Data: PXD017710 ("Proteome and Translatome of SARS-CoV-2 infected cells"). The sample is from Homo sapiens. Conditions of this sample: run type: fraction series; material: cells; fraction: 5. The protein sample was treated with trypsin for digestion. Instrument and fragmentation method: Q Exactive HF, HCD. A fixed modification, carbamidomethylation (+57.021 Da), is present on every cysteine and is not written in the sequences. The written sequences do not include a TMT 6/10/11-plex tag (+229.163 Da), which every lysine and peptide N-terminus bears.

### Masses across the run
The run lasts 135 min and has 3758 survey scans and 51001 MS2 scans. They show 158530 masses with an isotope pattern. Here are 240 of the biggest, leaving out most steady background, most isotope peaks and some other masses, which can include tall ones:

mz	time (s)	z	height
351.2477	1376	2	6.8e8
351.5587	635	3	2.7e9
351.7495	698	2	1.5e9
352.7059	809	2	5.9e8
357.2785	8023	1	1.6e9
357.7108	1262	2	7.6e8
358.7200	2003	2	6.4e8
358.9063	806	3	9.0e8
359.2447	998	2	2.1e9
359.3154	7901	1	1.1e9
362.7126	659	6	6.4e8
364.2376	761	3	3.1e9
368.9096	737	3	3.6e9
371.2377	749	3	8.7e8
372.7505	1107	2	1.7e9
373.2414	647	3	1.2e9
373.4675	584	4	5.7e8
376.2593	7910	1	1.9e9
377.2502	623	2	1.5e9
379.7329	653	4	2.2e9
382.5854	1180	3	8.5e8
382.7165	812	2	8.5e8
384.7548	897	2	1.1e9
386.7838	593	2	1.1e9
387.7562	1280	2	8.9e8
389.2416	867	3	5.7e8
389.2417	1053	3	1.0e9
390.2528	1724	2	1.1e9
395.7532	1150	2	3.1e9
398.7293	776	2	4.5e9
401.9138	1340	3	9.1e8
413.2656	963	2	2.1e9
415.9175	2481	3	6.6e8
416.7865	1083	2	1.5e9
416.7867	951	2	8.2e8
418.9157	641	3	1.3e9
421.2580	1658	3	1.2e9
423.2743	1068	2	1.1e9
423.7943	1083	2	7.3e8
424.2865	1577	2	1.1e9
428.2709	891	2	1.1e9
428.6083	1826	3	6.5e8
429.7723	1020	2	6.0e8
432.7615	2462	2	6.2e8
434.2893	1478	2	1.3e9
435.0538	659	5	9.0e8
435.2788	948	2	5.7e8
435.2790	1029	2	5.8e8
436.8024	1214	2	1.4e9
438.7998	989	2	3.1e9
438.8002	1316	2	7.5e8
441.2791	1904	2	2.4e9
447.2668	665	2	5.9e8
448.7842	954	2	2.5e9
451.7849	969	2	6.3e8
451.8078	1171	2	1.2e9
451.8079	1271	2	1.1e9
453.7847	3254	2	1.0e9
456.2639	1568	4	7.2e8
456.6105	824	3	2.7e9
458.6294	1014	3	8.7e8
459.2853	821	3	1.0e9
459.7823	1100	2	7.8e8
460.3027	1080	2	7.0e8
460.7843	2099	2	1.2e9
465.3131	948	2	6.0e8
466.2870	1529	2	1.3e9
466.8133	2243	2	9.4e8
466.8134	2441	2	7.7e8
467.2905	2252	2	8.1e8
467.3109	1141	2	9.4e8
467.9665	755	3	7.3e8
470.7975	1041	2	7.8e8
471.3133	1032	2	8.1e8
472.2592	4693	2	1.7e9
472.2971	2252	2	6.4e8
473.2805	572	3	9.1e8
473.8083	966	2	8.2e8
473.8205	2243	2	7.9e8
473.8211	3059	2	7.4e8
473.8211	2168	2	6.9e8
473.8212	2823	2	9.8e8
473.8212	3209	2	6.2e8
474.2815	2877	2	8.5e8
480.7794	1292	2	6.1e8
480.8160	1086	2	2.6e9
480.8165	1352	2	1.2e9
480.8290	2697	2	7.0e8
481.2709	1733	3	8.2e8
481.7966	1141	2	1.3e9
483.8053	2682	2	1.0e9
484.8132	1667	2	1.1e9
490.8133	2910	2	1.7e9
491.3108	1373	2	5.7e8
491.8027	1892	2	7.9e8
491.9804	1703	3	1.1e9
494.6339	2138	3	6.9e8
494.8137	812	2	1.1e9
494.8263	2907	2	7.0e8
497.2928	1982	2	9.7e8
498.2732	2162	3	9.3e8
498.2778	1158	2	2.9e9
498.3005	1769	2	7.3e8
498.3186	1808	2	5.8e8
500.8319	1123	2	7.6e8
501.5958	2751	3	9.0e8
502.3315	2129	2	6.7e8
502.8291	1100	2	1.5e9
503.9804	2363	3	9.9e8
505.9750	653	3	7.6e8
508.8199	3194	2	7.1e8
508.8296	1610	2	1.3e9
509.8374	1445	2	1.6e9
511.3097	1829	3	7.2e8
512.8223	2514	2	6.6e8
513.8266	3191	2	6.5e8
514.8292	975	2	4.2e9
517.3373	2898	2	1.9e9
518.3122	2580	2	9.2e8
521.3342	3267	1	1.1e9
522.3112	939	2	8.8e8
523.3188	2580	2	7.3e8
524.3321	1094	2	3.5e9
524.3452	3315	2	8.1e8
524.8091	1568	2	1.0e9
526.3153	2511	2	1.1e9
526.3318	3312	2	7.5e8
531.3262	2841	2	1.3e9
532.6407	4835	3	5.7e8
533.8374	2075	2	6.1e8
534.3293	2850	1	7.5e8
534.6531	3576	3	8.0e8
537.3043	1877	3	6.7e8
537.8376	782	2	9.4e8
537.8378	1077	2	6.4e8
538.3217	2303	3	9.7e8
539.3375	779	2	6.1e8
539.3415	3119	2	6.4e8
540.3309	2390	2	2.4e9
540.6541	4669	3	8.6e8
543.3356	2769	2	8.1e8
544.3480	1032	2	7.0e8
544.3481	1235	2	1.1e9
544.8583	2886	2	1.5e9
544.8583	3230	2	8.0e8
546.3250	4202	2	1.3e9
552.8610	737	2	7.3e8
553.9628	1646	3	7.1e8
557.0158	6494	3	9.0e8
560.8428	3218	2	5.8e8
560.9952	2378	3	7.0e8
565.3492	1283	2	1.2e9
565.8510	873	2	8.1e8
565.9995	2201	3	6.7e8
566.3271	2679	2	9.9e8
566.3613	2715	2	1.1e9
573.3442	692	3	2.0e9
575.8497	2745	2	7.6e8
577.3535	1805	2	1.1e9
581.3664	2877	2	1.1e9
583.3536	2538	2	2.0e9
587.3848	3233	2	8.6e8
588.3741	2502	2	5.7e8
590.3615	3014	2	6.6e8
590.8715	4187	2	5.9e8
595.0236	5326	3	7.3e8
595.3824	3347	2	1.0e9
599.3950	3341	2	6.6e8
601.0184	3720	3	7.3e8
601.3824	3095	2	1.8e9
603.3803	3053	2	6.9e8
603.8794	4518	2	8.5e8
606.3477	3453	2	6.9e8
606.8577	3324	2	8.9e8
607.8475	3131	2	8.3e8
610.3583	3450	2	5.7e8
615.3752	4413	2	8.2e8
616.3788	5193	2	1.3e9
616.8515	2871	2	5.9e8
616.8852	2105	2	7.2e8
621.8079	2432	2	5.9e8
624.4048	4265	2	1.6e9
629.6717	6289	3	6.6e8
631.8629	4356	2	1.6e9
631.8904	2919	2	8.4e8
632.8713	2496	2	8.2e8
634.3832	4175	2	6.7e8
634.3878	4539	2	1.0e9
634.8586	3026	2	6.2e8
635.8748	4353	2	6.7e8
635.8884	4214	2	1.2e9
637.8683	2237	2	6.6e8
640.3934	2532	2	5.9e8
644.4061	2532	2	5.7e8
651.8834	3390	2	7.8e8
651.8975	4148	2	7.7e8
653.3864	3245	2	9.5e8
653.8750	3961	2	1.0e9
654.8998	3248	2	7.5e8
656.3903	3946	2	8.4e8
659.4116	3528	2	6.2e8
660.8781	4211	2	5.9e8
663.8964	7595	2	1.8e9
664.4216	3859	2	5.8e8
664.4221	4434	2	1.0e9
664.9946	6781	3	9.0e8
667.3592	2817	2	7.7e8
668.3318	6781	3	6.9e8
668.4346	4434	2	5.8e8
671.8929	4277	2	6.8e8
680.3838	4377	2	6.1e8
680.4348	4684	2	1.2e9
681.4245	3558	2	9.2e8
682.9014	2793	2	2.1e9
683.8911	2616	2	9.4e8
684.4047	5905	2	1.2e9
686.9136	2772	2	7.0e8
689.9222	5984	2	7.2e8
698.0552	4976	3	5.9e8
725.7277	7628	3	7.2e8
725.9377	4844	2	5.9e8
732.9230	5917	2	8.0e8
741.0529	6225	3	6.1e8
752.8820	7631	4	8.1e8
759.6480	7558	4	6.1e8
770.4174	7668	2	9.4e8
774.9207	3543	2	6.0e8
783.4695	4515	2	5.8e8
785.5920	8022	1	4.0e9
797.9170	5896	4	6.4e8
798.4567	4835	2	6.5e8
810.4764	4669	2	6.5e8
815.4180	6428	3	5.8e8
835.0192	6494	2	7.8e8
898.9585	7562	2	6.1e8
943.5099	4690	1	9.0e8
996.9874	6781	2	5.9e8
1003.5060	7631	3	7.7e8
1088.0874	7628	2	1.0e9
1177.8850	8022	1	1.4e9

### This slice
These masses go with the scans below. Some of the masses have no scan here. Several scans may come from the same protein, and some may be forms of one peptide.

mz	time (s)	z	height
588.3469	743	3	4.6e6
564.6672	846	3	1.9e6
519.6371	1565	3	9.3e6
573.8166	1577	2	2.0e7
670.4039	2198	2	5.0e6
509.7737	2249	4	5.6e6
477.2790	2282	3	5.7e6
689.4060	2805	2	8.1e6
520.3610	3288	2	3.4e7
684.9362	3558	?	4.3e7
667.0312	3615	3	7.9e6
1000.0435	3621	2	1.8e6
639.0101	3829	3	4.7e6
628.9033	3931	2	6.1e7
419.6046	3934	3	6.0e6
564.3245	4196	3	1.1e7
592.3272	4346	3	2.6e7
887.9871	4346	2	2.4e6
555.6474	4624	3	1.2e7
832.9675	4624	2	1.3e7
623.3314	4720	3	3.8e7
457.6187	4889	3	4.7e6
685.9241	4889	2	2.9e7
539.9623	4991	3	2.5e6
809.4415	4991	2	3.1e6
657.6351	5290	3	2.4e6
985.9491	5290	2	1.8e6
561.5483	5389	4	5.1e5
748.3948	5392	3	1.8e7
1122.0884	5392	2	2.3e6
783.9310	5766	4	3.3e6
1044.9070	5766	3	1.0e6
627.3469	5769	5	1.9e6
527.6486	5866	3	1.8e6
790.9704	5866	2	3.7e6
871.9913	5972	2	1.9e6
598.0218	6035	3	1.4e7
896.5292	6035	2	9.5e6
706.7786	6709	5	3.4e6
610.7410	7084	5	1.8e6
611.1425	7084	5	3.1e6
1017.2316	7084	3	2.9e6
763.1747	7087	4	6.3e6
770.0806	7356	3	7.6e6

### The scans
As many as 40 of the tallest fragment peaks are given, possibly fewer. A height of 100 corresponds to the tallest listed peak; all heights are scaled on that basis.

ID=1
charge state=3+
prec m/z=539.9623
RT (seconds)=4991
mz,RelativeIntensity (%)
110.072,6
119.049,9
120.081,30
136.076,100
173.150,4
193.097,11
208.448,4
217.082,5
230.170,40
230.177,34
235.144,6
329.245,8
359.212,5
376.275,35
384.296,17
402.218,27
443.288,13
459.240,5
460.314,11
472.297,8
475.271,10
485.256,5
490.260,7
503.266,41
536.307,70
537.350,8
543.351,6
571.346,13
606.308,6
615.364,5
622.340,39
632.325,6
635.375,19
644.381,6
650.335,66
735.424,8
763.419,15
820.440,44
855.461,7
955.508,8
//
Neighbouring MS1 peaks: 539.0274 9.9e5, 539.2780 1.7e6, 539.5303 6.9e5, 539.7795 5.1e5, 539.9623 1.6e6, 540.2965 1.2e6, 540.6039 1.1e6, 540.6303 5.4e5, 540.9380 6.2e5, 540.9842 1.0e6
Candidate: GDTFIGYVCK
Estimated confidence: 0.99
Also possible: none
Protein: EGF-like repeat and discoidin I-like domain-containing protein 3 (EDIL3, O43854)
Fragment ions: F immonium (120.081), Y immonium (136.076), internal DT (217.082), tag ion (230.170), y1 (376.275), b2 (402.218), a3 (475.271), b3-H2O (485.256), b3 (503.266), y2 (536.307), a4 (622.340), b4-H2O (632.325), y3 (635.375), b4 (650.335), a5 (735.424), b5 (763.419), b6 (820.440), y5 (855.461)

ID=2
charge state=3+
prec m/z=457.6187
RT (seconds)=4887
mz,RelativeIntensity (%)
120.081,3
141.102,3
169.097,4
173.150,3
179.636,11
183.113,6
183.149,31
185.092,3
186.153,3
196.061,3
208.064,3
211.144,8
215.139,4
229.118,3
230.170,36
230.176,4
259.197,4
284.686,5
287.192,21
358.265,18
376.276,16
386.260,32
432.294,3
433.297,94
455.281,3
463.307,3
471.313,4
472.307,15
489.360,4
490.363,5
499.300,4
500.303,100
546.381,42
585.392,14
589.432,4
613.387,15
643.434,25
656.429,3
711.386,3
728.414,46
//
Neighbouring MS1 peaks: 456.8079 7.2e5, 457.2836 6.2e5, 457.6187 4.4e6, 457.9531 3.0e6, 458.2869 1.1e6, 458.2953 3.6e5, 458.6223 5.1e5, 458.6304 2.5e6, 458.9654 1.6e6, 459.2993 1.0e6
Candidate: GVNLDPLGK
Estimated confidence: 0.99
Also possible: none
Protein: 28S rRNA (cytosine(4447)-C(5))-methyltransferase (NOP2, P46087)
Fragment ions: internal PL-CO (183.149), internal PL (211.144), internal LD (229.118), tag ion (230.170), a1 (259.197), b1 (287.192), a2 (358.265), y1 (376.276), b2 (386.260), y2 (433.297), a3 (472.307), b3 (500.303), y3 (546.381), a4 (585.392), b4 (613.387), y4 (643.434), b5-NH3 (711.386), b5 (728.414)

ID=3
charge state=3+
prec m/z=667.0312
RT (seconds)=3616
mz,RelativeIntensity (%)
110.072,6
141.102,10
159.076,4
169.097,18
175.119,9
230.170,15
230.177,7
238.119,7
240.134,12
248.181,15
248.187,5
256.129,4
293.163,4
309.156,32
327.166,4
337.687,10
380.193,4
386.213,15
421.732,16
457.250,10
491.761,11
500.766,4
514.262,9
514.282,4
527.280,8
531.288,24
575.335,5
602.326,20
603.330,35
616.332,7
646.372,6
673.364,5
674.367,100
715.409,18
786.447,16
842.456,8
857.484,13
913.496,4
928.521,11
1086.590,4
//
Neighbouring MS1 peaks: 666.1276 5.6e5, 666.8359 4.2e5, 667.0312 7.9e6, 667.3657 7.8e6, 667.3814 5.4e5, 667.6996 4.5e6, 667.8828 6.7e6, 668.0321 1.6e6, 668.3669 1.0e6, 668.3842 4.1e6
Candidate: SGASAAPAASAAAALAPSATR
Estimated confidence: 0.99
Also possible: none
Protein: Centromere protein V (CENPV, Q7Z7K6)
Fragment ions: internal AP-CO (141.102), internal AS (159.076), internal AP (169.097), y1 (175.119), tag ion (230.170), internal APS-H2O (238.119), internal AAP (240.134), internal APS (256.129), internal SAAP (327.166), y5-NH3 (514.262), b4-H2O (514.282), y5 (531.288), a5 (575.335), y6 (602.326), b5 (603.330), a6 (646.372), b6 (674.367), y7 (715.409), y8 (786.447), b8 (842.456), y9 (857.484), b9 (913.496), y10 (928.521), y12 (1086.590)

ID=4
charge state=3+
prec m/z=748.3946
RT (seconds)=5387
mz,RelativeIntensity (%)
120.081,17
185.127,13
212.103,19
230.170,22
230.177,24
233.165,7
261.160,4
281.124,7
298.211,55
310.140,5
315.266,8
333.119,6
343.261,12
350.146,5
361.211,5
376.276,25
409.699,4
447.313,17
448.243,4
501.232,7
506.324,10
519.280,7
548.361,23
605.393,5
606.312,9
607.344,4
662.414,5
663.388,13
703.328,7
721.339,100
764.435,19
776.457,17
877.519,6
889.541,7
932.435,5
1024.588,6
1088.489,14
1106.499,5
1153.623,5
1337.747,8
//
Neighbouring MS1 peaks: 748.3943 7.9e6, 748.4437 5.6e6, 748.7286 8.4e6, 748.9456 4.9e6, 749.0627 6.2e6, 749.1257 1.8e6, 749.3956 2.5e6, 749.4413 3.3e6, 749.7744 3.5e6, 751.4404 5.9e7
Candidate: MSASDPNSSIFLTDTAK
Estimated confidence: 0.99
Also possible: none
Protein: Tryptophan--tRNA ligase, cytoplasmic (WARS1, P23381)
Fragment ions: F immonium (120.081), internal PN (212.103), tag ion (230.170), internal IF-CO (233.165), internal IF (261.160), b1 (361.211), y1 (376.276), y2 (447.313), b2 (448.243), b3 (519.280), y3 (548.361), b4 (606.312), y4 (663.388), b5-H2O (703.328), b5 (721.339), y5 (764.435), y6 (877.519), b7 (932.435), y7 (1024.588), b9-H2O (1088.489), b9 (1106.499)

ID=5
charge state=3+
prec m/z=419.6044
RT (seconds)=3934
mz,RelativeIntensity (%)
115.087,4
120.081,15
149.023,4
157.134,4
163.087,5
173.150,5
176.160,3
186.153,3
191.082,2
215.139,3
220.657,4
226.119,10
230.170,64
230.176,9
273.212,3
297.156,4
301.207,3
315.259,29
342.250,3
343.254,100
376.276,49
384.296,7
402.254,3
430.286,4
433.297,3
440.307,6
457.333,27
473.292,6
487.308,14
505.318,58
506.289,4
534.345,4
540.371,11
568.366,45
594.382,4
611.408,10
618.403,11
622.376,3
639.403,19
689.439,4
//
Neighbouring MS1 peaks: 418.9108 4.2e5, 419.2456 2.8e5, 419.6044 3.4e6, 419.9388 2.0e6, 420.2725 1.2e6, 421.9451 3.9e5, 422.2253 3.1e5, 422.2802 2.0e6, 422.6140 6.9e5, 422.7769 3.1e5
Candidate: IPQALEK
Estimated confidence: 0.99
Also possible: none
Protein: Splicing factor 3B subunit 2 (SF3B2, Q13435)
Fragment ions: internal PQ (226.119), tag ion (230.170), internal PQA (297.156), a1 (315.259), b1 (343.254), y1 (376.276), b2 (440.307), y2-H2O (487.308), y2 (505.318), a3 (540.371), b3 (568.366), a4 (611.408), y3 (618.403), b4-NH3 (622.376), b4 (639.403), y4 (689.439)

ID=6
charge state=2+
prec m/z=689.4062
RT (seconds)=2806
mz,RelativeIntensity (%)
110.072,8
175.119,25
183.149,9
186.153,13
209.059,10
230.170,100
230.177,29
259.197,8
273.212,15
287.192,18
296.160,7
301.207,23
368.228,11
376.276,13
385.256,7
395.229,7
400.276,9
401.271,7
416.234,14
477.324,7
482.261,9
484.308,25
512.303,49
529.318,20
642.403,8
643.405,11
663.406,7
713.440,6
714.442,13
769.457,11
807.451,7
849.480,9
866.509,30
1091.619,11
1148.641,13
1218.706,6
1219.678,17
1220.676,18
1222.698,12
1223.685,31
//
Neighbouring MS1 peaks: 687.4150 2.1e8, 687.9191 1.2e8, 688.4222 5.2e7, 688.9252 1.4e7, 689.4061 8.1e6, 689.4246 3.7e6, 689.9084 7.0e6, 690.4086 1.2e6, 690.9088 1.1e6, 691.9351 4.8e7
Candidate: GPQPPTVSPIR
Estimated confidence: 0.99
Also possible: none
Protein: 28S rRNA (cytosine(4447)-C(5))-methyltransferase (NOP2, P46087)
Fragment ions: y1 (175.119), tag ion (230.170), a1 (259.197), b1 (287.192), internal PPT (296.160), y3-NH3 (368.228), y3 (385.256), internal PPTV (395.229), internal PPTVS (482.261), a3 (484.308), b3 (512.303), y7 (769.457), b6 (807.451), y8-NH3 (849.480), y8 (866.509), y10 (1091.619)

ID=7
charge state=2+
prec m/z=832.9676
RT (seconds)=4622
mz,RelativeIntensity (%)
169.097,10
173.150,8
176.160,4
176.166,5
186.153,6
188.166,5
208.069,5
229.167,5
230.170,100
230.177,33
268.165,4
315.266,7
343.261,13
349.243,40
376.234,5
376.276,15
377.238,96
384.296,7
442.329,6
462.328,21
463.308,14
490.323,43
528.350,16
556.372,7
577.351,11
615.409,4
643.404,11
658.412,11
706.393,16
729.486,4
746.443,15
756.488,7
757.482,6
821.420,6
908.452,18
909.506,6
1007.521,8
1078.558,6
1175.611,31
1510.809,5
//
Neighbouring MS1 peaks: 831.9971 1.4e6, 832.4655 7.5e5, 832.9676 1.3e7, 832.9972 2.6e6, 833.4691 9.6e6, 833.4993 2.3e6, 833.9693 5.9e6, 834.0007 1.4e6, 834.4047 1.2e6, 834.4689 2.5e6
Candidate: FLPAVSDENSK
Estimated confidence: 0.99
Also possible: none
Protein: 28S rRNA (cytosine(4447)-C(5))-methyltransferase (NOP2, P46087)
Fragment ions: internal PA (169.097), tag ion (230.170), internal PAV (268.165), a1 (349.243), y1 (376.276), b1 (377.238), a2 (462.328), y2 (463.308), b2 (490.323), y3 (577.351), b4 (658.412), y4 (706.393), a5 (729.486), b5 (757.482), y5 (821.420), y6 (908.452), y7 (1007.521), y8 (1078.558), y9 (1175.611)

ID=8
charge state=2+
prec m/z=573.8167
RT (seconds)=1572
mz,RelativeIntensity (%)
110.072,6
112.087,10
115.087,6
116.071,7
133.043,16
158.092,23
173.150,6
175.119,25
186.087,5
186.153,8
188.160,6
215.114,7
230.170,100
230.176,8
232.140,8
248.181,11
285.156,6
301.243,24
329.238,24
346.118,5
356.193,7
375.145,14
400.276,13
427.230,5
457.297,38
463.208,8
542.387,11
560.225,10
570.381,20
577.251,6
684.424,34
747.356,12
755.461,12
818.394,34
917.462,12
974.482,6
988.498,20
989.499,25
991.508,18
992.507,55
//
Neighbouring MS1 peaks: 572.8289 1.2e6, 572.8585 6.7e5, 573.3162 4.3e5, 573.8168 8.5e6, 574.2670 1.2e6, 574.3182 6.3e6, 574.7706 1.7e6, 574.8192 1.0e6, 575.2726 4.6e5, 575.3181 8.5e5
Candidate: VAGINACGR
Estimated confidence: 0.99
Also possible: none
Protein: Host cell factor 1 (HCFC1, P51610)
Fragment ions: R-NH3 immonium (112.087), C(cam) immonium (133.043), y1-NH3 (158.092), y1 (175.119), internal NA (186.087), y2-NH3 (215.114), tag ion (230.170), y2 (232.140), internal GIN (285.156), a1 (301.243), b1 (329.238), internal NAC (346.118), internal AGIN (356.193), y3-NH3 (375.145), b2 (400.276), b3 (457.297), y4 (463.208), a4 (542.387), y5-NH3 (560.225), b4 (570.381), y5 (577.251), b5 (684.424), y7 (747.356), b6 (755.461), y8 (818.394)

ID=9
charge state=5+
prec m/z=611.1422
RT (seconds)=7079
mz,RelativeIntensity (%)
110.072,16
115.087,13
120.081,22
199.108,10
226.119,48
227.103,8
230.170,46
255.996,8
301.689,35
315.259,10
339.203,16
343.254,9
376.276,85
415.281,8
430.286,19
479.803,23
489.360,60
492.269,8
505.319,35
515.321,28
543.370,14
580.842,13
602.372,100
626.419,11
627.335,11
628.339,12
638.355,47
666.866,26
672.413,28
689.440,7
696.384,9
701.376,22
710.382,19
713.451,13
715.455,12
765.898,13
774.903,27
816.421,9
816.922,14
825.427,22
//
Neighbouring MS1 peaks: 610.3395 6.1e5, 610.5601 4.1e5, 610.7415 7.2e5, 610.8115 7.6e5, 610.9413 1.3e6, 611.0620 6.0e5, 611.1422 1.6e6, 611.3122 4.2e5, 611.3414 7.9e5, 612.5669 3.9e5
Candidate: KIEEAMDGSETPQLFTVLPEK at M+2
Estimated confidence: 0.99
Also possible: none
Protein: Splicing factor 3B subunit 2 (SF3B2, Q13435)
Fragment ions: F immonium (120.081), internal TP (199.108), internal PQ (226.119), internal PE (227.103), tag ion (230.170), y3^2+ (301.689), internal PQL (339.203), y1 (376.276), b3^2+ (415.281), b4^2+ (479.803), y2 (505.319), b5^2+ (515.321), b6^2+ (580.842), y3 (602.372), b7^2+ (638.355), b8^2+ (666.866), b9-H2O^2+ (701.376), b9^2+ (710.382), y4 (715.455), b10-H2O^2+ (765.898), b10^2+ (774.903), b11-H2O^2+ (816.421), b11-H2O^2+ 13C (816.922), b11^2+ (825.427)

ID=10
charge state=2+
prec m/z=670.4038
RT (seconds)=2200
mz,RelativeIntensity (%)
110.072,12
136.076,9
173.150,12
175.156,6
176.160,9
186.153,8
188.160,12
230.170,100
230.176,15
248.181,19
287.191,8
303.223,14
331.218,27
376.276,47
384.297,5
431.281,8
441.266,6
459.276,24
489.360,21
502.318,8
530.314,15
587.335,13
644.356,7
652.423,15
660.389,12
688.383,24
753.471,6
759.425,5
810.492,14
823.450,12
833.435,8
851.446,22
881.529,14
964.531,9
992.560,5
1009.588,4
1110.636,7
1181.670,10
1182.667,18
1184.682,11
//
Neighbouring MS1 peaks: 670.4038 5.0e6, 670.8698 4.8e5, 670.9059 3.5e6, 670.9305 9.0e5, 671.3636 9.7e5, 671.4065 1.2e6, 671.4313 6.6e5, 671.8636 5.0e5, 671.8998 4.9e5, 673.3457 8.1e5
Candidate: TQAGTYIK
Estimated confidence: 0.99
Also possible: none
Protein: tRNA pseudouridine synthase Pus10 (PUS10, Q3MIT2)
Fragment ions: Y immonium (136.076), tag ion (230.170), a1 (303.223), b1 (331.218), y1 (376.276), a2 (431.281), y6^2+ (441.266), b2 (459.276), y2 (489.360), a3 (502.318), b3 (530.314), b4 (587.335), y3 (652.423), a5 (660.389), b5 (688.383), y4 (753.471), y5 (810.492), a6 (823.450), b6-H2O (833.435), b6 (851.446), y6 (881.529), b7 (964.531), y7-NH3 (992.560), y7 (1009.588)

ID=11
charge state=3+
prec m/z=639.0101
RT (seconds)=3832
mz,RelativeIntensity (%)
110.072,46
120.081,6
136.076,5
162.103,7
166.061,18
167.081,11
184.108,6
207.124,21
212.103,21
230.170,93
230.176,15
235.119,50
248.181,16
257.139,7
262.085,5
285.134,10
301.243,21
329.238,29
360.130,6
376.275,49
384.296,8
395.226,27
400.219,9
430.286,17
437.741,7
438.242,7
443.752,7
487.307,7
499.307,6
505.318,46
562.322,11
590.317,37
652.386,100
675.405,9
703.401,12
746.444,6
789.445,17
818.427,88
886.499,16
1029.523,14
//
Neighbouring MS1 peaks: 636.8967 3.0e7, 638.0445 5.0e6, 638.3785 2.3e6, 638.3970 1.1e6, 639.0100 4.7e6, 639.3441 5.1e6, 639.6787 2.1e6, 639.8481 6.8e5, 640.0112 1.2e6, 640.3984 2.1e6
Candidate: VTCLDPNPHFEK
Estimated confidence: 0.99
Also possible: none
Protein: Thiol S-methyltransferase TMT1B (TMT1B, Q6UX53)
Fragment ions: H immonium (110.072), F immonium (120.081), internal PN-CO (184.108), internal PH-CO (207.124), internal PN (212.103), tag ion (230.170), internal PH (235.119), internal HF-CO (257.139), internal TC (262.085), internal HF (285.134), a1 (301.243), b1 (329.238), y1 (376.275), y4^2+ (395.226), b2 (430.286), y5^2+ (443.752), y2-H2O (487.307), y2 (505.318), a3 (562.322), b3 (590.317), y3 (652.386), a4 (675.405), b4 (703.401), y4 (789.445), b5 (818.427), y5 (886.499), b7 (1029.523)

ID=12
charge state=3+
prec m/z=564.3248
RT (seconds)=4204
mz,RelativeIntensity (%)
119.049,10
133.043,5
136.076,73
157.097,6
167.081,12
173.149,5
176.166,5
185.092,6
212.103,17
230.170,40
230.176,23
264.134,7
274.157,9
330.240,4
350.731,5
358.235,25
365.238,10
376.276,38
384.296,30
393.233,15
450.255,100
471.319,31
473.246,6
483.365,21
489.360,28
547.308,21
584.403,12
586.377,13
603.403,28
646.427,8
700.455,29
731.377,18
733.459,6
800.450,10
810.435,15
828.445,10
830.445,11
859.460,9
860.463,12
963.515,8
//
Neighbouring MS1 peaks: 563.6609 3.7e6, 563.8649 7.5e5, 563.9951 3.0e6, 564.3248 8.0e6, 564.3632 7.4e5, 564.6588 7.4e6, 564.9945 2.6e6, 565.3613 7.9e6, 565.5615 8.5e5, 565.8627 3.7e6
Candidate: YGPPPSYPNLK
Estimated confidence: 0.99
Also possible: none
Protein: Splicing factor 3B subunit 2 (SF3B2, Q13435)
Fragment ions: Y immonium (136.076), internal PS-CO (157.097), internal PS-H2O (167.081), internal PS (185.092), internal PN (212.103), tag ion (230.170), y4^2+ (350.731), a1 (365.238), y1 (376.276), b1 (393.233), b2 (450.255), y2 (489.360), b3 (547.308), y3-NH3 (586.377), y3 (603.403), y4 (700.455), a6 (800.450), b6-H2O (810.435), b6 (828.445)

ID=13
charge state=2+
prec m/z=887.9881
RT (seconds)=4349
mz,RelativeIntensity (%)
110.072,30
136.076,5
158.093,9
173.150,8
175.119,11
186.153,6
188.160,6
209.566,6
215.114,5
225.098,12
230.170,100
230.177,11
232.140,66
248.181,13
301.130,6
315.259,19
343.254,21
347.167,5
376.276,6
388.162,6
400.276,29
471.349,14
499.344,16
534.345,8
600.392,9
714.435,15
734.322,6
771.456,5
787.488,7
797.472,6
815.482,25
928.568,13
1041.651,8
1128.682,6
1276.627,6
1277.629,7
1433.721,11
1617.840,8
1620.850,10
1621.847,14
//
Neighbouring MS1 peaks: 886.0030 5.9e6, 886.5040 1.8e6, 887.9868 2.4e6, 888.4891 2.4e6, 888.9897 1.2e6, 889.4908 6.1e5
Candidate: LGVTNTIISHYDGR
Estimated confidence: 0.99
Also possible: none
Protein: 28S rRNA (cytosine(4447)-C(5))-methyltransferase (NOP2, P46087)
Fragment ions: H immonium (110.072), Y immonium (136.076), y1-NH3 (158.093), y1 (175.119), y2-NH3 (215.114), internal SH (225.098), tag ion (230.170), y2 (232.140), internal HY (301.130), a1 (315.259), b1 (343.254), y3 (347.167), internal SHY (388.162), b2 (400.276), a3 (471.349), b3 (499.344), b4 (600.392), b5 (714.435), y6 (734.322), a6 (787.488), b6-H2O (797.472), b6 (815.482), b7 (928.568), b8 (1041.651), b9 (1128.682), y11 (1276.627), y11 13C (1277.629)

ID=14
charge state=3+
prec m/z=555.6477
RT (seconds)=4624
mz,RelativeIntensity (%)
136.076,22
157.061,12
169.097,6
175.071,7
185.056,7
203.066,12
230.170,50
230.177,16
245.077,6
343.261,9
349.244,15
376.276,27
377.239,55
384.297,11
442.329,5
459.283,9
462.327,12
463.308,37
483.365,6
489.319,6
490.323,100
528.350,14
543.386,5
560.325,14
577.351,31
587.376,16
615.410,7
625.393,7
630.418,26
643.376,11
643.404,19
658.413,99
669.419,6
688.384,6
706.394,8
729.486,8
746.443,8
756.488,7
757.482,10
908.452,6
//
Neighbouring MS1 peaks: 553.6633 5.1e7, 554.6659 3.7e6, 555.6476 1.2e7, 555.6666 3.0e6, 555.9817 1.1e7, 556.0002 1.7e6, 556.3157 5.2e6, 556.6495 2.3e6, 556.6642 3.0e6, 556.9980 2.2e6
Same neutral mass as scan 7, at another charge and at about the same time. The peaks in common include scan 7's b2, b4, b5, y1, y2, y3, y4 and y6.
Candidate: FLPAVSDENSK
Estimated confidence: 0.99
Also possible: none
Protein: 28S rRNA (cytosine(4447)-C(5))-methyltransferase (NOP2, P46087)
Fragment ions: internal PA (169.097), internal SD-CO (175.071), internal SD-H2O (185.056), internal SD (203.066), tag ion (230.170), internal DE (245.077), a1 (349.244), y1 (376.276), b1 (377.239), a2 (462.327), y2 (463.308), b2 (490.323), y3-NH3 (560.325), y3 (577.351), b3 (587.376), a4 (630.418), b4 (658.413), y4-H2O (688.384), y4 (706.394), a5 (729.486), b5 (757.482), y6 (908.452)

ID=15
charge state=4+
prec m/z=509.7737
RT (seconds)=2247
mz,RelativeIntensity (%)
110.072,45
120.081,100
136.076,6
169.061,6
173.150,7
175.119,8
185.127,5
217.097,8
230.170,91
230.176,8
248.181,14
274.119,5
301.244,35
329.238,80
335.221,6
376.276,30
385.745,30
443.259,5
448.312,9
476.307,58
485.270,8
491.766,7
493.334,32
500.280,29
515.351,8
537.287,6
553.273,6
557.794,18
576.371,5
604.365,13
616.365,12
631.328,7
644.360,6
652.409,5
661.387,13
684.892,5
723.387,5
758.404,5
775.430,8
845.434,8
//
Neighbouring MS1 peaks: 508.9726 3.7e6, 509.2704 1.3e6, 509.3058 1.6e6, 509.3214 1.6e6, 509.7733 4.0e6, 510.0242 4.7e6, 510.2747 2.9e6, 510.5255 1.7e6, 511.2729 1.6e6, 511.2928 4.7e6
Candidate: VFQGNFDNDTHRK
Estimated confidence: 0.99
Also possible: none
Protein: EGF-like repeat and discoidin I-like domain-containing protein 3 (EDIL3, O43854)
Fragment ions: H immonium (110.072), F immonium (120.081), tag ion (230.170), a1 (301.244), b1 (329.238), y3^2+ (335.221), y1 (376.276), y4^2+ (385.745), y5^2+ (443.259), a2 (448.312), b2 (476.307), y6-NH3^2+ (491.766), y6^2+ (500.280), y2-NH3 (515.351), y7^2+ (557.794), a3 (576.371), b3 (604.365), y8^2+ (631.328), b4-NH3 (644.360), y3-NH3 (652.409), b4 (661.387), b5-NH3 (758.404), b5 (775.430)

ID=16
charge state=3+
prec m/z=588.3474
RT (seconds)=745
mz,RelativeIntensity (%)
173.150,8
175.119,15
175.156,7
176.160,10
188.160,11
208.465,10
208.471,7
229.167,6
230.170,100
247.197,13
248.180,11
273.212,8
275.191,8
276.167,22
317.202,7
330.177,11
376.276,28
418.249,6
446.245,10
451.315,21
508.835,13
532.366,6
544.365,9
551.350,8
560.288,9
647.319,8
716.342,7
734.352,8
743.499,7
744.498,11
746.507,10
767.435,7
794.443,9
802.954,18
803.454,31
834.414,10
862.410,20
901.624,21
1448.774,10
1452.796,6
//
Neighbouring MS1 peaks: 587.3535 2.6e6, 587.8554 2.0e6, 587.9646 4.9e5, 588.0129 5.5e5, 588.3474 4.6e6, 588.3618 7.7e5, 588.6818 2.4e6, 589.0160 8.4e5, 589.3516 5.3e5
Candidate: SENSSQPAKK
Estimated confidence: 0.99
Also possible: none
Protein: 28S rRNA (cytosine(4447)-C(5))-methyltransferase (NOP2, P46087)
Fragment ions: tag ion (230.170), b1 (317.202), y1 (376.276), a2 (418.249), b2 (446.245), y4^2+ (451.315), b3 (560.288), b4 (647.319), b5-H2O (716.342), b5 (734.352), a6 (834.414), b6 (862.410), y4 (901.624)

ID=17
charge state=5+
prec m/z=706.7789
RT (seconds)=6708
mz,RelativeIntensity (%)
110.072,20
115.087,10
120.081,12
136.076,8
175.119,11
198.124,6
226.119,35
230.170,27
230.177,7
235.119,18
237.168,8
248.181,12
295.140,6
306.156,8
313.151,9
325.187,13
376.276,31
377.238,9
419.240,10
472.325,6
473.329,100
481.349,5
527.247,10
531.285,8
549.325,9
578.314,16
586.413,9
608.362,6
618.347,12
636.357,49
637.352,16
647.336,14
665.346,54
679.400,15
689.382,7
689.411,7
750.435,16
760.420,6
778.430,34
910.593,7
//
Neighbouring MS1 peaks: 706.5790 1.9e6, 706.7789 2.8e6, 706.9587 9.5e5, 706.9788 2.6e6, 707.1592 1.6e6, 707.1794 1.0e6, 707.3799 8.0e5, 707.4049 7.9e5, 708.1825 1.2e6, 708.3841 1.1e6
Candidate: FSNSIPQSQTGNSETATPTNVDLPQVIPK at M+1
Estimated confidence: 0.90
Also possible: none
Protein: 28S rRNA (cytosine(4447)-C(5))-methyltransferase (NOP2, P46087)
Fragment ions: F immonium (120.081), internal PQ-CO (198.124), internal PQ (226.119), tag ion (230.170), y2^2+ (237.168), internal PQS-H2O (295.140), internal PQS (313.151), internal PQV (325.187), y1 (376.276), b1 (377.238), y2 (473.329), internal PTNVD (527.247), b3 (578.314), y3 (586.413), a4 (637.352), b4-H2O (647.336), b4 (665.346), a5 (750.435), b5-H2O (760.420), b5 (778.430), y6 (910.593)

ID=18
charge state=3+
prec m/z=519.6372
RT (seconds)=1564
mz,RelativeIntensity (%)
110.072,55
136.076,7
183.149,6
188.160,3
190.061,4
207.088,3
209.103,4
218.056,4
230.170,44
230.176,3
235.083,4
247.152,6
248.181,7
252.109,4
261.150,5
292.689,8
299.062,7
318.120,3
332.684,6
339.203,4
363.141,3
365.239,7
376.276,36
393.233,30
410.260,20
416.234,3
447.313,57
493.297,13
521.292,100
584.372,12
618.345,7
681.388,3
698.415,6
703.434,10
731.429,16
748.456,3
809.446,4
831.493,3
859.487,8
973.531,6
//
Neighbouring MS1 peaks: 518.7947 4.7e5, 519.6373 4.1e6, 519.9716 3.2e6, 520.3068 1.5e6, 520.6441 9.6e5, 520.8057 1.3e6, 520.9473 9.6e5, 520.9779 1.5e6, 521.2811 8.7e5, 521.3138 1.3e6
Candidate: YQPLQNHAK
Estimated confidence: 0.99
Also possible: none
Protein: LINE-1 retrotransposable element ORF1 protein (L1RE1, Q9UN81)
Fragment ions: H immonium (110.072), Y immonium (136.076), internal HA (209.103), tag ion (230.170), internal NH (252.109), y3^2+ (292.689), internal QPL (339.203), a1 (365.239), y1 (376.276), b1 (393.233), y2 (447.313), a2 (493.297), b2 (521.292), y3 (584.372), b3 (618.345), y4-NH3 (681.388), y4 (698.415), a4 (703.434), b4 (731.429), y5-NH3 (809.446), a5 (831.493), b5 (859.487), b6 (973.531)

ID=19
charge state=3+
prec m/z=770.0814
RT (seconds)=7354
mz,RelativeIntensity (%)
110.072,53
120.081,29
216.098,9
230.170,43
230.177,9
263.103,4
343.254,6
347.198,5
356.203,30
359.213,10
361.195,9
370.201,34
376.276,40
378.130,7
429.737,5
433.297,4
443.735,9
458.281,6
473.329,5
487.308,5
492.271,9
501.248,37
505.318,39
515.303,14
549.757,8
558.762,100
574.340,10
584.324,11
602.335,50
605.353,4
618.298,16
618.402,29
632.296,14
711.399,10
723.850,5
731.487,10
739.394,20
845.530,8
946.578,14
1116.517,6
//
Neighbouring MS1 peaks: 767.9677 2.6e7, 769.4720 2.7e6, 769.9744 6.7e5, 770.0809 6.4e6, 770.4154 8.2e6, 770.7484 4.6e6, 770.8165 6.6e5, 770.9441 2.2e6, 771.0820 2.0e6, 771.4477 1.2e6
Candidate: EVGSHFDDFVTNLIEK
Estimated confidence: 0.99
Also possible: none
Protein: Sterol O-acyltransferase 1 (SOAT1, P35610)
Fragment ions: H immonium (110.072), F immonium (120.081), internal TN (216.098), tag ion (230.170), internal FD (263.103), b1 (359.213), b5-H2O^2+ (361.195), b5^2+ (370.201), y1 (376.276), internal FDD (378.130), b6^2+ (443.735), b2 (458.281), a3 (487.308), b7^2+ (501.248), y2 (505.318), b3 (515.303), b8-H2O^2+ (549.757), b8^2+ (558.762), a4 (574.340), b4-H2O (584.324), b4 (602.335), y3 (618.402), b9^2+ (632.296), a5 (711.399), y4 (731.487), b5 (739.394), y5 (845.530), y6 (946.578), b8 (1116.517)

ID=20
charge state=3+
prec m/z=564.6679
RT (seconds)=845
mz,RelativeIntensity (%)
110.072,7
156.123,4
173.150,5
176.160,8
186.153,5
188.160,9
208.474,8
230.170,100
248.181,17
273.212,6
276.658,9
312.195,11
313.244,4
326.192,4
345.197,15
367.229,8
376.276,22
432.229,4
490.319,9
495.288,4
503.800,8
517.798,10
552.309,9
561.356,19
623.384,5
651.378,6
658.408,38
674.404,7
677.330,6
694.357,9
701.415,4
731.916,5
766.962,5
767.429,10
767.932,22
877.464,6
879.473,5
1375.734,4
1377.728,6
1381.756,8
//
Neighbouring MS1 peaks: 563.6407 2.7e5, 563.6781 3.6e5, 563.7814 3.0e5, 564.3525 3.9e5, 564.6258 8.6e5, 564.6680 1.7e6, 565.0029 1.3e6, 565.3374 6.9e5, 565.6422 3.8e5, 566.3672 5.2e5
Candidate: DSSGTKPANK
Estimated confidence: 0.99
Also possible: none
Protein: Host cell factor 1 (HCFC1, P51610)
Fragment ions: tag ion (230.170), b1 (345.197), y1 (376.276), b2 (432.229), y2 (490.319), b6^2+ (517.798), y3 (561.356), y4 (658.408), y9^2+ (674.404), b5 (677.330)

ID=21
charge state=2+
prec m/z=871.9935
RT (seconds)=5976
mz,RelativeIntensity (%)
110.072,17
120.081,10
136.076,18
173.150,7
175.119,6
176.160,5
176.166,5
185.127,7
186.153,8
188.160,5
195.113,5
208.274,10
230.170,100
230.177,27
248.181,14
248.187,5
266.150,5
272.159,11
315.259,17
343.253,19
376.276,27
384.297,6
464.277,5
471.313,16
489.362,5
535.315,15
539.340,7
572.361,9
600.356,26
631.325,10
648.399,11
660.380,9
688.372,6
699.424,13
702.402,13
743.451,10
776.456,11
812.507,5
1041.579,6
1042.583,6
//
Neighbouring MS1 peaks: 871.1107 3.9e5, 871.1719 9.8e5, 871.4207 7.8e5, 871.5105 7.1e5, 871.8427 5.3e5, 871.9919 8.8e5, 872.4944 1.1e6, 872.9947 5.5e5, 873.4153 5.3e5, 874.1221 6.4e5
Candidate: LQEVLNDYYK
Estimated confidence: 0.99
Also possible: none
Protein: Protein LTV1 homolog (LTV1, Q96GA3)
Fragment ions: Y immonium (136.076), tag ion (230.170), a1 (315.259), b1 (343.253), y1 (376.276), b2 (471.313), y2 (539.340), a3 (572.361), b3 (600.356), b4 (699.424), y3 (702.402), b5 (812.507), b7 (1041.579), b7 13C (1042.583)

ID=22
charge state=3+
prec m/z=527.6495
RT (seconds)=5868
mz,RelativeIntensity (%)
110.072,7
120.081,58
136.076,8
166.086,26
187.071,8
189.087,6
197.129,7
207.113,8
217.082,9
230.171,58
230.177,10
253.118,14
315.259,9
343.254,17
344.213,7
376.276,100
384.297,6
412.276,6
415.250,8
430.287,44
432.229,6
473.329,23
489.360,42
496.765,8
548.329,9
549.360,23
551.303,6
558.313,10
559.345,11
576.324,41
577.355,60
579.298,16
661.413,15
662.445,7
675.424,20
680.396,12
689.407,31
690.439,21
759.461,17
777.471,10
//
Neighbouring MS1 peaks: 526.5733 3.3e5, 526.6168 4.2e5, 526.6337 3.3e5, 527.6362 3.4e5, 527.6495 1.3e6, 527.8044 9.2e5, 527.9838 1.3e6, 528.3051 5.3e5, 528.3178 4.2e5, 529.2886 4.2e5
Candidate: LSFISEGEIK
Estimated confidence: 0.99
Also possible: none
Protein: LINE-1 retrotransposable element ORF1 protein (L1RE1, Q9UN81)
Fragment ions: F immonium (120.081), internal EG (187.071), internal SE-CO (189.087), internal SE (217.082), tag ion (230.171), a1 (315.259), b1 (343.254), y1 (376.276), b2-H2O (412.276), b2 (430.287), y2 (489.360), a3 (549.360), b3-H2O (559.345), y8^2+ (576.324), b3 (577.355), a4 (662.445), y4 (675.424), b4 (690.439), b5-H2O (759.461), b5 (777.471)

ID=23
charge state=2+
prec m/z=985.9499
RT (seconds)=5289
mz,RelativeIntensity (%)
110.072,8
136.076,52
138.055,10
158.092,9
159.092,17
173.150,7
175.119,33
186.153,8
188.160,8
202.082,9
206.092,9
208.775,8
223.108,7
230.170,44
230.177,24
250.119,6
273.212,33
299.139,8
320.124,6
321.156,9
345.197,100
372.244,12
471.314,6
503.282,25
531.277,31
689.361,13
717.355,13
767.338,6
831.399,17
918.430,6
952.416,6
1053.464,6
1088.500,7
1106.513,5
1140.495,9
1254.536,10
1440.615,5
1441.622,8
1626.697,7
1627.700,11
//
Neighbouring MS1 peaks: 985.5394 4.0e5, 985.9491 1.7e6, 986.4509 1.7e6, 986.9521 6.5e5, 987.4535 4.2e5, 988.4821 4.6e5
Candidate: DWWNSTSYSNYYR
Estimated confidence: 0.99
Also possible: none
Protein: Sterol O-acyltransferase 1 (SOAT1, P35610)
Fragment ions: Y immonium (136.076), y1-NH3 (158.092), W immonium (159.092), y1 (175.119), internal NS (202.082), tag ion (230.170), y2-NH3 (321.156), b1 (345.197), a2 (503.282), b2 (531.277), a3 (689.361), b3 (717.355), b4 (831.399), b5 (918.430), y7 (952.416), y8 (1053.464), b7-H2O (1088.500), b7 (1106.513), y9 (1140.495), y10 (1254.536), y11 (1440.615), y11 13C (1441.622), y12 (1626.697), y12 13C (1627.700)

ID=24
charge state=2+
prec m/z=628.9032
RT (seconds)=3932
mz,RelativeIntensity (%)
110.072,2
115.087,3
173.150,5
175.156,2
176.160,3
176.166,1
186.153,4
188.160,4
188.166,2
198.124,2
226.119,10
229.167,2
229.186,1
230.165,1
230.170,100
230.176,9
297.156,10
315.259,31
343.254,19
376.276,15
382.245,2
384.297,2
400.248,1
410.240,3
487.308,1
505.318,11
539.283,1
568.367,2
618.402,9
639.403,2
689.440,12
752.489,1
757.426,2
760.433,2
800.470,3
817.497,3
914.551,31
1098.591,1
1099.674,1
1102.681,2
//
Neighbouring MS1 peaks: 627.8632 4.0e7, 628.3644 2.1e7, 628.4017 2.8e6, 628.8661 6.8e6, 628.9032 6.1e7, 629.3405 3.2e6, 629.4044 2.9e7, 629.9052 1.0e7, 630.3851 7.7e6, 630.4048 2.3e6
Same neutral mass as scan 5, in a different charge state and at about the same time. Shared peaks include that scan's b1, b3, b4, y1, y2, y3 and y4.
Candidate: IPQALEK
Estimated confidence: 0.99
Also possible: none
Protein: Splicing factor 3B subunit 2 (SF3B2, Q13435)
Fragment ions: internal PQ-CO (198.124), internal PQ (226.119), tag ion (230.170), internal PQA (297.156), a1 (315.259), b1 (343.254), y1 (376.276), y5-H2O^2+ (400.248), internal PQAL (410.240), y2-H2O (487.308), y2 (505.318), internal PQALE (539.283), b3 (568.367), y3 (618.402), b4 (639.403), y4 (689.440), b5 (752.489), y5-NH3 (800.470), y5 (817.497), y6 (914.551)

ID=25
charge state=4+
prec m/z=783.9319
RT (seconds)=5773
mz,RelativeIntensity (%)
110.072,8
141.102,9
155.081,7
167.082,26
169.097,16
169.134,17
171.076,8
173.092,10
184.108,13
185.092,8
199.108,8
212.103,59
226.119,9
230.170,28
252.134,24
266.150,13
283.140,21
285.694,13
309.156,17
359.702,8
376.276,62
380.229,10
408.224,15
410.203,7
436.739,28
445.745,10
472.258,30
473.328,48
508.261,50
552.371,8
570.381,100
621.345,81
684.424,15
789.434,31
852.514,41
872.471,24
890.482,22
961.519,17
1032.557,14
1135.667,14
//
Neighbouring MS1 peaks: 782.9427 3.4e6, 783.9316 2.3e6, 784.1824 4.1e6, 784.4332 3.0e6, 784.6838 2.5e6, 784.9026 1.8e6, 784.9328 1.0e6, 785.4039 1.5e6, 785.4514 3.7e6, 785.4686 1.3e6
Candidate: YDIPATAATATSPTPNPVPSVPANPPK
Estimated confidence: 0.90
Also possible: none
Protein: Host cell factor 1 (HCFC1, P51610)
Fragment ions: internal PA-CO (141.102), internal AT-H2O (155.081), internal SP-H2O (167.082), internal PA (169.097), internal AT (173.092), internal PN-CO (184.108), internal SP (185.092), internal PT (199.108), internal PN (212.103), tag ion (230.170), internal PAN (283.140), y3^2+ (285.694), internal PNP (309.156), y1 (376.276), internal PNPV (408.224), internal PTPN (410.203), y2 (473.328), b2 (508.261), y3-H2O (552.371), y3 (570.381), b3 (621.345), y4 (684.424), b5 (789.434), y6 (852.514), b6-H2O (872.471), b6 (890.482), b7 (961.519), b8 (1032.557), y9 (1135.667)

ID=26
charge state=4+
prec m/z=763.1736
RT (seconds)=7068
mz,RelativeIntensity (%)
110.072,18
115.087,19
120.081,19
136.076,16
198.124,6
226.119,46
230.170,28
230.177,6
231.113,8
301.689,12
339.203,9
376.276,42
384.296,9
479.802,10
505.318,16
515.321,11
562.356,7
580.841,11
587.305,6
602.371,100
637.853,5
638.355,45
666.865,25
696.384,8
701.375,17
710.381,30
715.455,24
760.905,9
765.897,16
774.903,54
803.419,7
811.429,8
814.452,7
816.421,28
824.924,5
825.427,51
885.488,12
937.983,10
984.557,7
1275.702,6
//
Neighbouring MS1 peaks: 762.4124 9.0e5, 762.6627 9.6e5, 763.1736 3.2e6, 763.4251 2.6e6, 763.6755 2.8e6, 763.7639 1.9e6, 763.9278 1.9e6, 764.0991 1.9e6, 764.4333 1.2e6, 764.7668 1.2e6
Candidate: KIEEAMDGSETPQLFTVLPEK
Estimated confidence: 0.99
Also possible: none
Protein: Splicing factor 3B subunit 2 (SF3B2, Q13435)
Fragment ions: F immonium (120.081), internal PQ-CO (198.124), internal PQ (226.119), tag ion (230.170), y3^2+ (301.689), internal PQL (339.203), y1 (376.276), b4^2+ (479.802), y2 (505.318), b5^2+ (515.321), b6^2+ (580.841), y3 (602.371), b7^2+ (638.355), b8^2+ (666.865), b9-H2O^2+ (701.375), b9^2+ (710.381), y4 (715.455), b10-H2O^2+ (765.897), b10^2+ (774.903), b11-H2O^2+ (816.421), b11^2+ (825.427), b13^2+ (937.983), b7 (1275.702)

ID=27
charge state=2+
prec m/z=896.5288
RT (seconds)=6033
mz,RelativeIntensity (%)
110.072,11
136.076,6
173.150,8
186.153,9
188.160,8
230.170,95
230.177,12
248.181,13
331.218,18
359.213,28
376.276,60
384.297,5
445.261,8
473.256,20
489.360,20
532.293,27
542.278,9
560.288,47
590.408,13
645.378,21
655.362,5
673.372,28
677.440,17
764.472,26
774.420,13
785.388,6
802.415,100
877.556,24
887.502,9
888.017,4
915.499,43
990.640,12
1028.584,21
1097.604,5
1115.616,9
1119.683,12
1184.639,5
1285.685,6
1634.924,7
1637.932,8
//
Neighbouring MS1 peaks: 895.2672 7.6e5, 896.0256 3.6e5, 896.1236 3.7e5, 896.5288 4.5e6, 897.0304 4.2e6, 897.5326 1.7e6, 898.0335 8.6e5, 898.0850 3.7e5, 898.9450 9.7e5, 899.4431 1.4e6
Candidate: ENSIEILSSTIK
Estimated confidence: 0.99
Also possible: none
Protein: CXXC motif containing zinc binding protein (CZIB, Q9NWV4)
Fragment ions: tag ion (230.170), a1 (331.218), b1 (359.213), y1 (376.276), a2 (445.261), b2 (473.256), y2 (489.360), a3 (532.293), b3-H2O (542.278), b3 (560.288), y3 (590.408), a4 (645.378), b4-H2O (655.362), b4 (673.372), y4 (677.440), y5 (764.472), a5 (774.420), b5-NH3 (785.388), b5 (802.415), y6 (877.556), a6 (887.502), precursor-NH3^2+ (888.017), b6 (915.499), y7 (990.640), b7 (1028.584), b8-H2O (1097.604), b8 (1115.616), y8 (1119.683), b9-H2O (1184.639), b10-H2O (1285.685)

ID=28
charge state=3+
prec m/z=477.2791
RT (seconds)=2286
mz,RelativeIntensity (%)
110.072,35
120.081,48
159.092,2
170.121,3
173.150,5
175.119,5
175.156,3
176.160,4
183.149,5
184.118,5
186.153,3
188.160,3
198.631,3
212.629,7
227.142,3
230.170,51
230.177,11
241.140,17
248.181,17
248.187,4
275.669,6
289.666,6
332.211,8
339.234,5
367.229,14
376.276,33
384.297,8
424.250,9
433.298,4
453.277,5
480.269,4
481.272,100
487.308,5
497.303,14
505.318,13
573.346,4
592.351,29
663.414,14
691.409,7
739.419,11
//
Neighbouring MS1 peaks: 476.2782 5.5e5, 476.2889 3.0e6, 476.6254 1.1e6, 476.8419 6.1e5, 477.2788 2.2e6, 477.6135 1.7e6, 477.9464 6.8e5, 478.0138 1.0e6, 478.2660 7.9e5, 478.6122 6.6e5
Candidate: HGGPLFSEK
Estimated confidence: 0.99
Also possible: none
Protein: Ras-related protein Rab-43 (RAB43, Q86YS6)
Fragment ions: H immonium (110.072), F immonium (120.081), b1^2+ (184.118), b2^2+ (212.629), tag ion (230.170), b3^2+ (241.140), b4^2+ (289.666), a1 (339.234), b1 (367.229), y1 (376.276), b2 (424.250), a3 (453.277), b3 (481.272), y2-H2O (487.308), y2 (505.318), y3 (592.351), a5 (663.414), b5 (691.409), y4 (739.419)

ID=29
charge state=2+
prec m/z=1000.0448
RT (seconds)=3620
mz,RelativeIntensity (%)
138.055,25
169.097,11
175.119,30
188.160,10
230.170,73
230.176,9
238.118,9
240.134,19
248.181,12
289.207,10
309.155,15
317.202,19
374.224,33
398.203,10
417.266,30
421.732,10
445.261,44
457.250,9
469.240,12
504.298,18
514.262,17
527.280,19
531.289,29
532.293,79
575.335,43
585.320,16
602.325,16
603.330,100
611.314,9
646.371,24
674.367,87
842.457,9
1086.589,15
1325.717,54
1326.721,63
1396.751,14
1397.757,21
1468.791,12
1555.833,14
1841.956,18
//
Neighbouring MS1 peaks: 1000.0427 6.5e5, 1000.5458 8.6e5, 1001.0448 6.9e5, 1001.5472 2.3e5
The same neutral mass as scan 3, in a different charge state and at about the same time. The peaks in common include scan 3's b5, b6, b8, y1, y5, y6 and y12.
Candidate: SGASAAPAASAAAALAPSATR
Estimated confidence: 0.99
Also possible: none
Protein: Centromere protein V (CENPV, Q7Z7K6)
Fragment ions: internal AP (169.097), y1 (175.119), tag ion (230.170), internal AAP (240.134), a1 (289.207), b1 (317.202), b2 (374.224), internal PAASA (398.203), a3 (417.266), b3 (445.261), internal PAASAA (469.240), a4 (504.298), y5-NH3 (514.262), y5 (531.289), b4 (532.293), a5 (575.335), b5-H2O (585.320), y6 (602.325), b5 (603.330), a6 (646.371), b6 (674.367), b8 (842.457), y12 (1086.589), y15 (1325.717), y15 13C (1326.721), y16 (1396.751), b15 (1397.757), b16 (1468.791)

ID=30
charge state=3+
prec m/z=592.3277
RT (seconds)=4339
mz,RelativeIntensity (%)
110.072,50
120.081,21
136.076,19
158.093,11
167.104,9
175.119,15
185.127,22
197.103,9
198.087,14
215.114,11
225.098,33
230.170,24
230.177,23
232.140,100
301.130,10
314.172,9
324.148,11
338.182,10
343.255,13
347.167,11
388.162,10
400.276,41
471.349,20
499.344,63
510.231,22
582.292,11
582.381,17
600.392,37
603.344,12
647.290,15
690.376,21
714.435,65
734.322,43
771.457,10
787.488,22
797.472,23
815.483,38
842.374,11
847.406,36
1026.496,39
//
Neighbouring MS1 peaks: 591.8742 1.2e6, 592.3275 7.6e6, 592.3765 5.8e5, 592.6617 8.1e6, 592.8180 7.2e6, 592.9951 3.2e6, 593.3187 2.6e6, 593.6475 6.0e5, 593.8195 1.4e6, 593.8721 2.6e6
Same neutral mass as scan 13, in a different charge state and at about the same time. Shared peaks include scan 13's b3, b4, b5, b6, y1, y2, y3 and y6.
Candidate: LGVTNTIISHYDGR
Estimated confidence: 0.99
Also possible: none
Protein: 28S rRNA (cytosine(4447)-C(5))-methyltransferase (NOP2, P46087)
Fragment ions: H immonium (110.072), Y immonium (136.076), y1-NH3 (158.093), y1 (175.119), internal SH-CO (197.103), y2-NH3 (215.114), internal SH (225.098), tag ion (230.170), y2 (232.140), internal HY (301.130), y5^2+ (324.148), internal ISH (338.182), b1 (343.255), y3 (347.167), internal SHY (388.162), b2 (400.276), a3 (471.349), b3 (499.344), y4 (510.231), b4-H2O (582.381), b4 (600.392), y5 (647.290), b5 (714.435), y6 (734.322), a6 (787.488), b6-H2O (797.472), b6 (815.483), y7 (847.406)

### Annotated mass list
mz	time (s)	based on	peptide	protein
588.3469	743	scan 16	SENSSQPAKK	NOP2
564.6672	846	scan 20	DSSGTKPANK	HCFC1
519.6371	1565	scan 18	YQPLQNHAK	L1RE1
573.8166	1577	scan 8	VAGINACGR	HCFC1
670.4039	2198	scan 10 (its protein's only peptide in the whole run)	TQAGTYIK	PUS10 (rests on one peptide)
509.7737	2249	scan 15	VFQGNFDNDTHRK	EDIL3
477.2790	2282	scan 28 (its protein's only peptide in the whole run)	HGGPLFSEK	RAB43 (rests on one peptide)
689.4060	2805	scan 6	GPQPPTVSPIR	NOP2
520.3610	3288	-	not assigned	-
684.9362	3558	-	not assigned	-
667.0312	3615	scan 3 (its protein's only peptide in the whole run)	SGASAAPAASAAAALAPSATR	CENPV (rests on one peptide)
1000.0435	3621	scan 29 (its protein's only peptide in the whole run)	SGASAAPAASAAAALAPSATR	CENPV (rests on one peptide)
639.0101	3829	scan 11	VTCLDPNPHFEK	TMT1B
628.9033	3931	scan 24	IPQALEK	SF3B2
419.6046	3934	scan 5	IPQALEK	SF3B2
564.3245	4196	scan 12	YGPPPSYPNLK	SF3B2
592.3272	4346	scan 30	LGVTNTIISHYDGR	NOP2
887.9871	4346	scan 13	LGVTNTIISHYDGR	NOP2
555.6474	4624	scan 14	FLPAVSDENSK	NOP2
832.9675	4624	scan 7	FLPAVSDENSK	NOP2
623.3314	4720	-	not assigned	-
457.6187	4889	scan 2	GVNLDPLGK	NOP2
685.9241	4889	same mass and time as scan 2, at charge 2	GVNLDPLGK	NOP2
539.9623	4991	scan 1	GDTFIGYVCK	EDIL3
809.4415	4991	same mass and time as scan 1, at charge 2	GDTFIGYVCK	EDIL3
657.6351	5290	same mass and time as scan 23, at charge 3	DWWNSTSYSNYYR	SOAT1
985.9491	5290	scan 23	DWWNSTSYSNYYR	SOAT1
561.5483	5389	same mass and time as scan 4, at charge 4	MSASDPNSSIFLTDTAK	WARS1
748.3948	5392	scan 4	MSASDPNSSIFLTDTAK	WARS1
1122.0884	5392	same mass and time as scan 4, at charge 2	MSASDPNSSIFLTDTAK	WARS1
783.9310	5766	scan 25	YDIPATAATATSPTPNPVPSVPANPPK	HCFC1
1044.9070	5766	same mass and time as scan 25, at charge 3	YDIPATAATATSPTPNPVPSVPANPPK	HCFC1
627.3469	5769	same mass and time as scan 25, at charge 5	YDIPATAATATSPTPNPVPSVPANPPK	HCFC1
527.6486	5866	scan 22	LSFISEGEIK	L1RE1
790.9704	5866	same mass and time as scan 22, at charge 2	LSFISEGEIK	L1RE1
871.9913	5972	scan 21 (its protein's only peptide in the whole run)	LQEVLNDYYK	LTV1 (rests on one peptide)
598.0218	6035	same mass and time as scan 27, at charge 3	ENSIEILSSTIK	CZIB
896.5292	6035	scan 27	ENSIEILSSTIK	CZIB
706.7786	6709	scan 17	FSNSIPQSQTGNSETATPTNVDLPQVIPK at M+1	NOP2
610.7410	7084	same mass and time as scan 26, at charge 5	KIEEAMDGSETPQLFTVLPEK	SF3B2
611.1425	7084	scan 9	KIEEAMDGSETPQLFTVLPEK at M+2	SF3B2
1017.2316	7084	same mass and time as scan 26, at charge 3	KIEEAMDGSETPQLFTVLPEK	SF3B2
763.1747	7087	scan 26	KIEEAMDGSETPQLFTVLPEK	SF3B2
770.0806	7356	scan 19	EVGSHFDDFVTNLIEK	SOAT1

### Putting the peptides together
- Scans 1 and 15: 2 peptides of EGF-like repeat and discoidin I-like domain-containing protein 3 (EDIL3, O43854). These scans cover residues 97-106 and 432-444 of its 480 residues.
- Scans 2, 6, 7, 13, 14, 16, 17 and 30: 6 peptides of 28S rRNA (cytosine(4447)-C(5))-methyltransferase (NOP2, P46087). These scans cover residues 31-41, 332-340, 432-445, 587-625 and 779-789 of its 812 residues.
- Scans 5, 9, 12, 24 and 26: 3 peptides of Splicing factor 3B subunit 2 (SF3B2, Q13435). These scans cover residues 269-275, 639-649 and 770-790 of its 895 residues.
- Scans 8, 20 and 25: 3 peptides of Host cell factor 1 (HCFC1, P51610). These scans cover residues 400-426, 1866-1874 and 2006-2015 of its 2035 residues.
- Scans 18 and 22: 2 peptides of LINE-1 retrotransposable element ORF1 protein (L1RE1, Q9UN81). These scans cover residues 286-295 and 329-337 of its 338 residues.
- Scans 19 and 23: 2 peptides of Sterol O-acyltransferase 1 (SOAT1, P35610). These scans cover residues 68-83 and 406-418 of its 550 residues.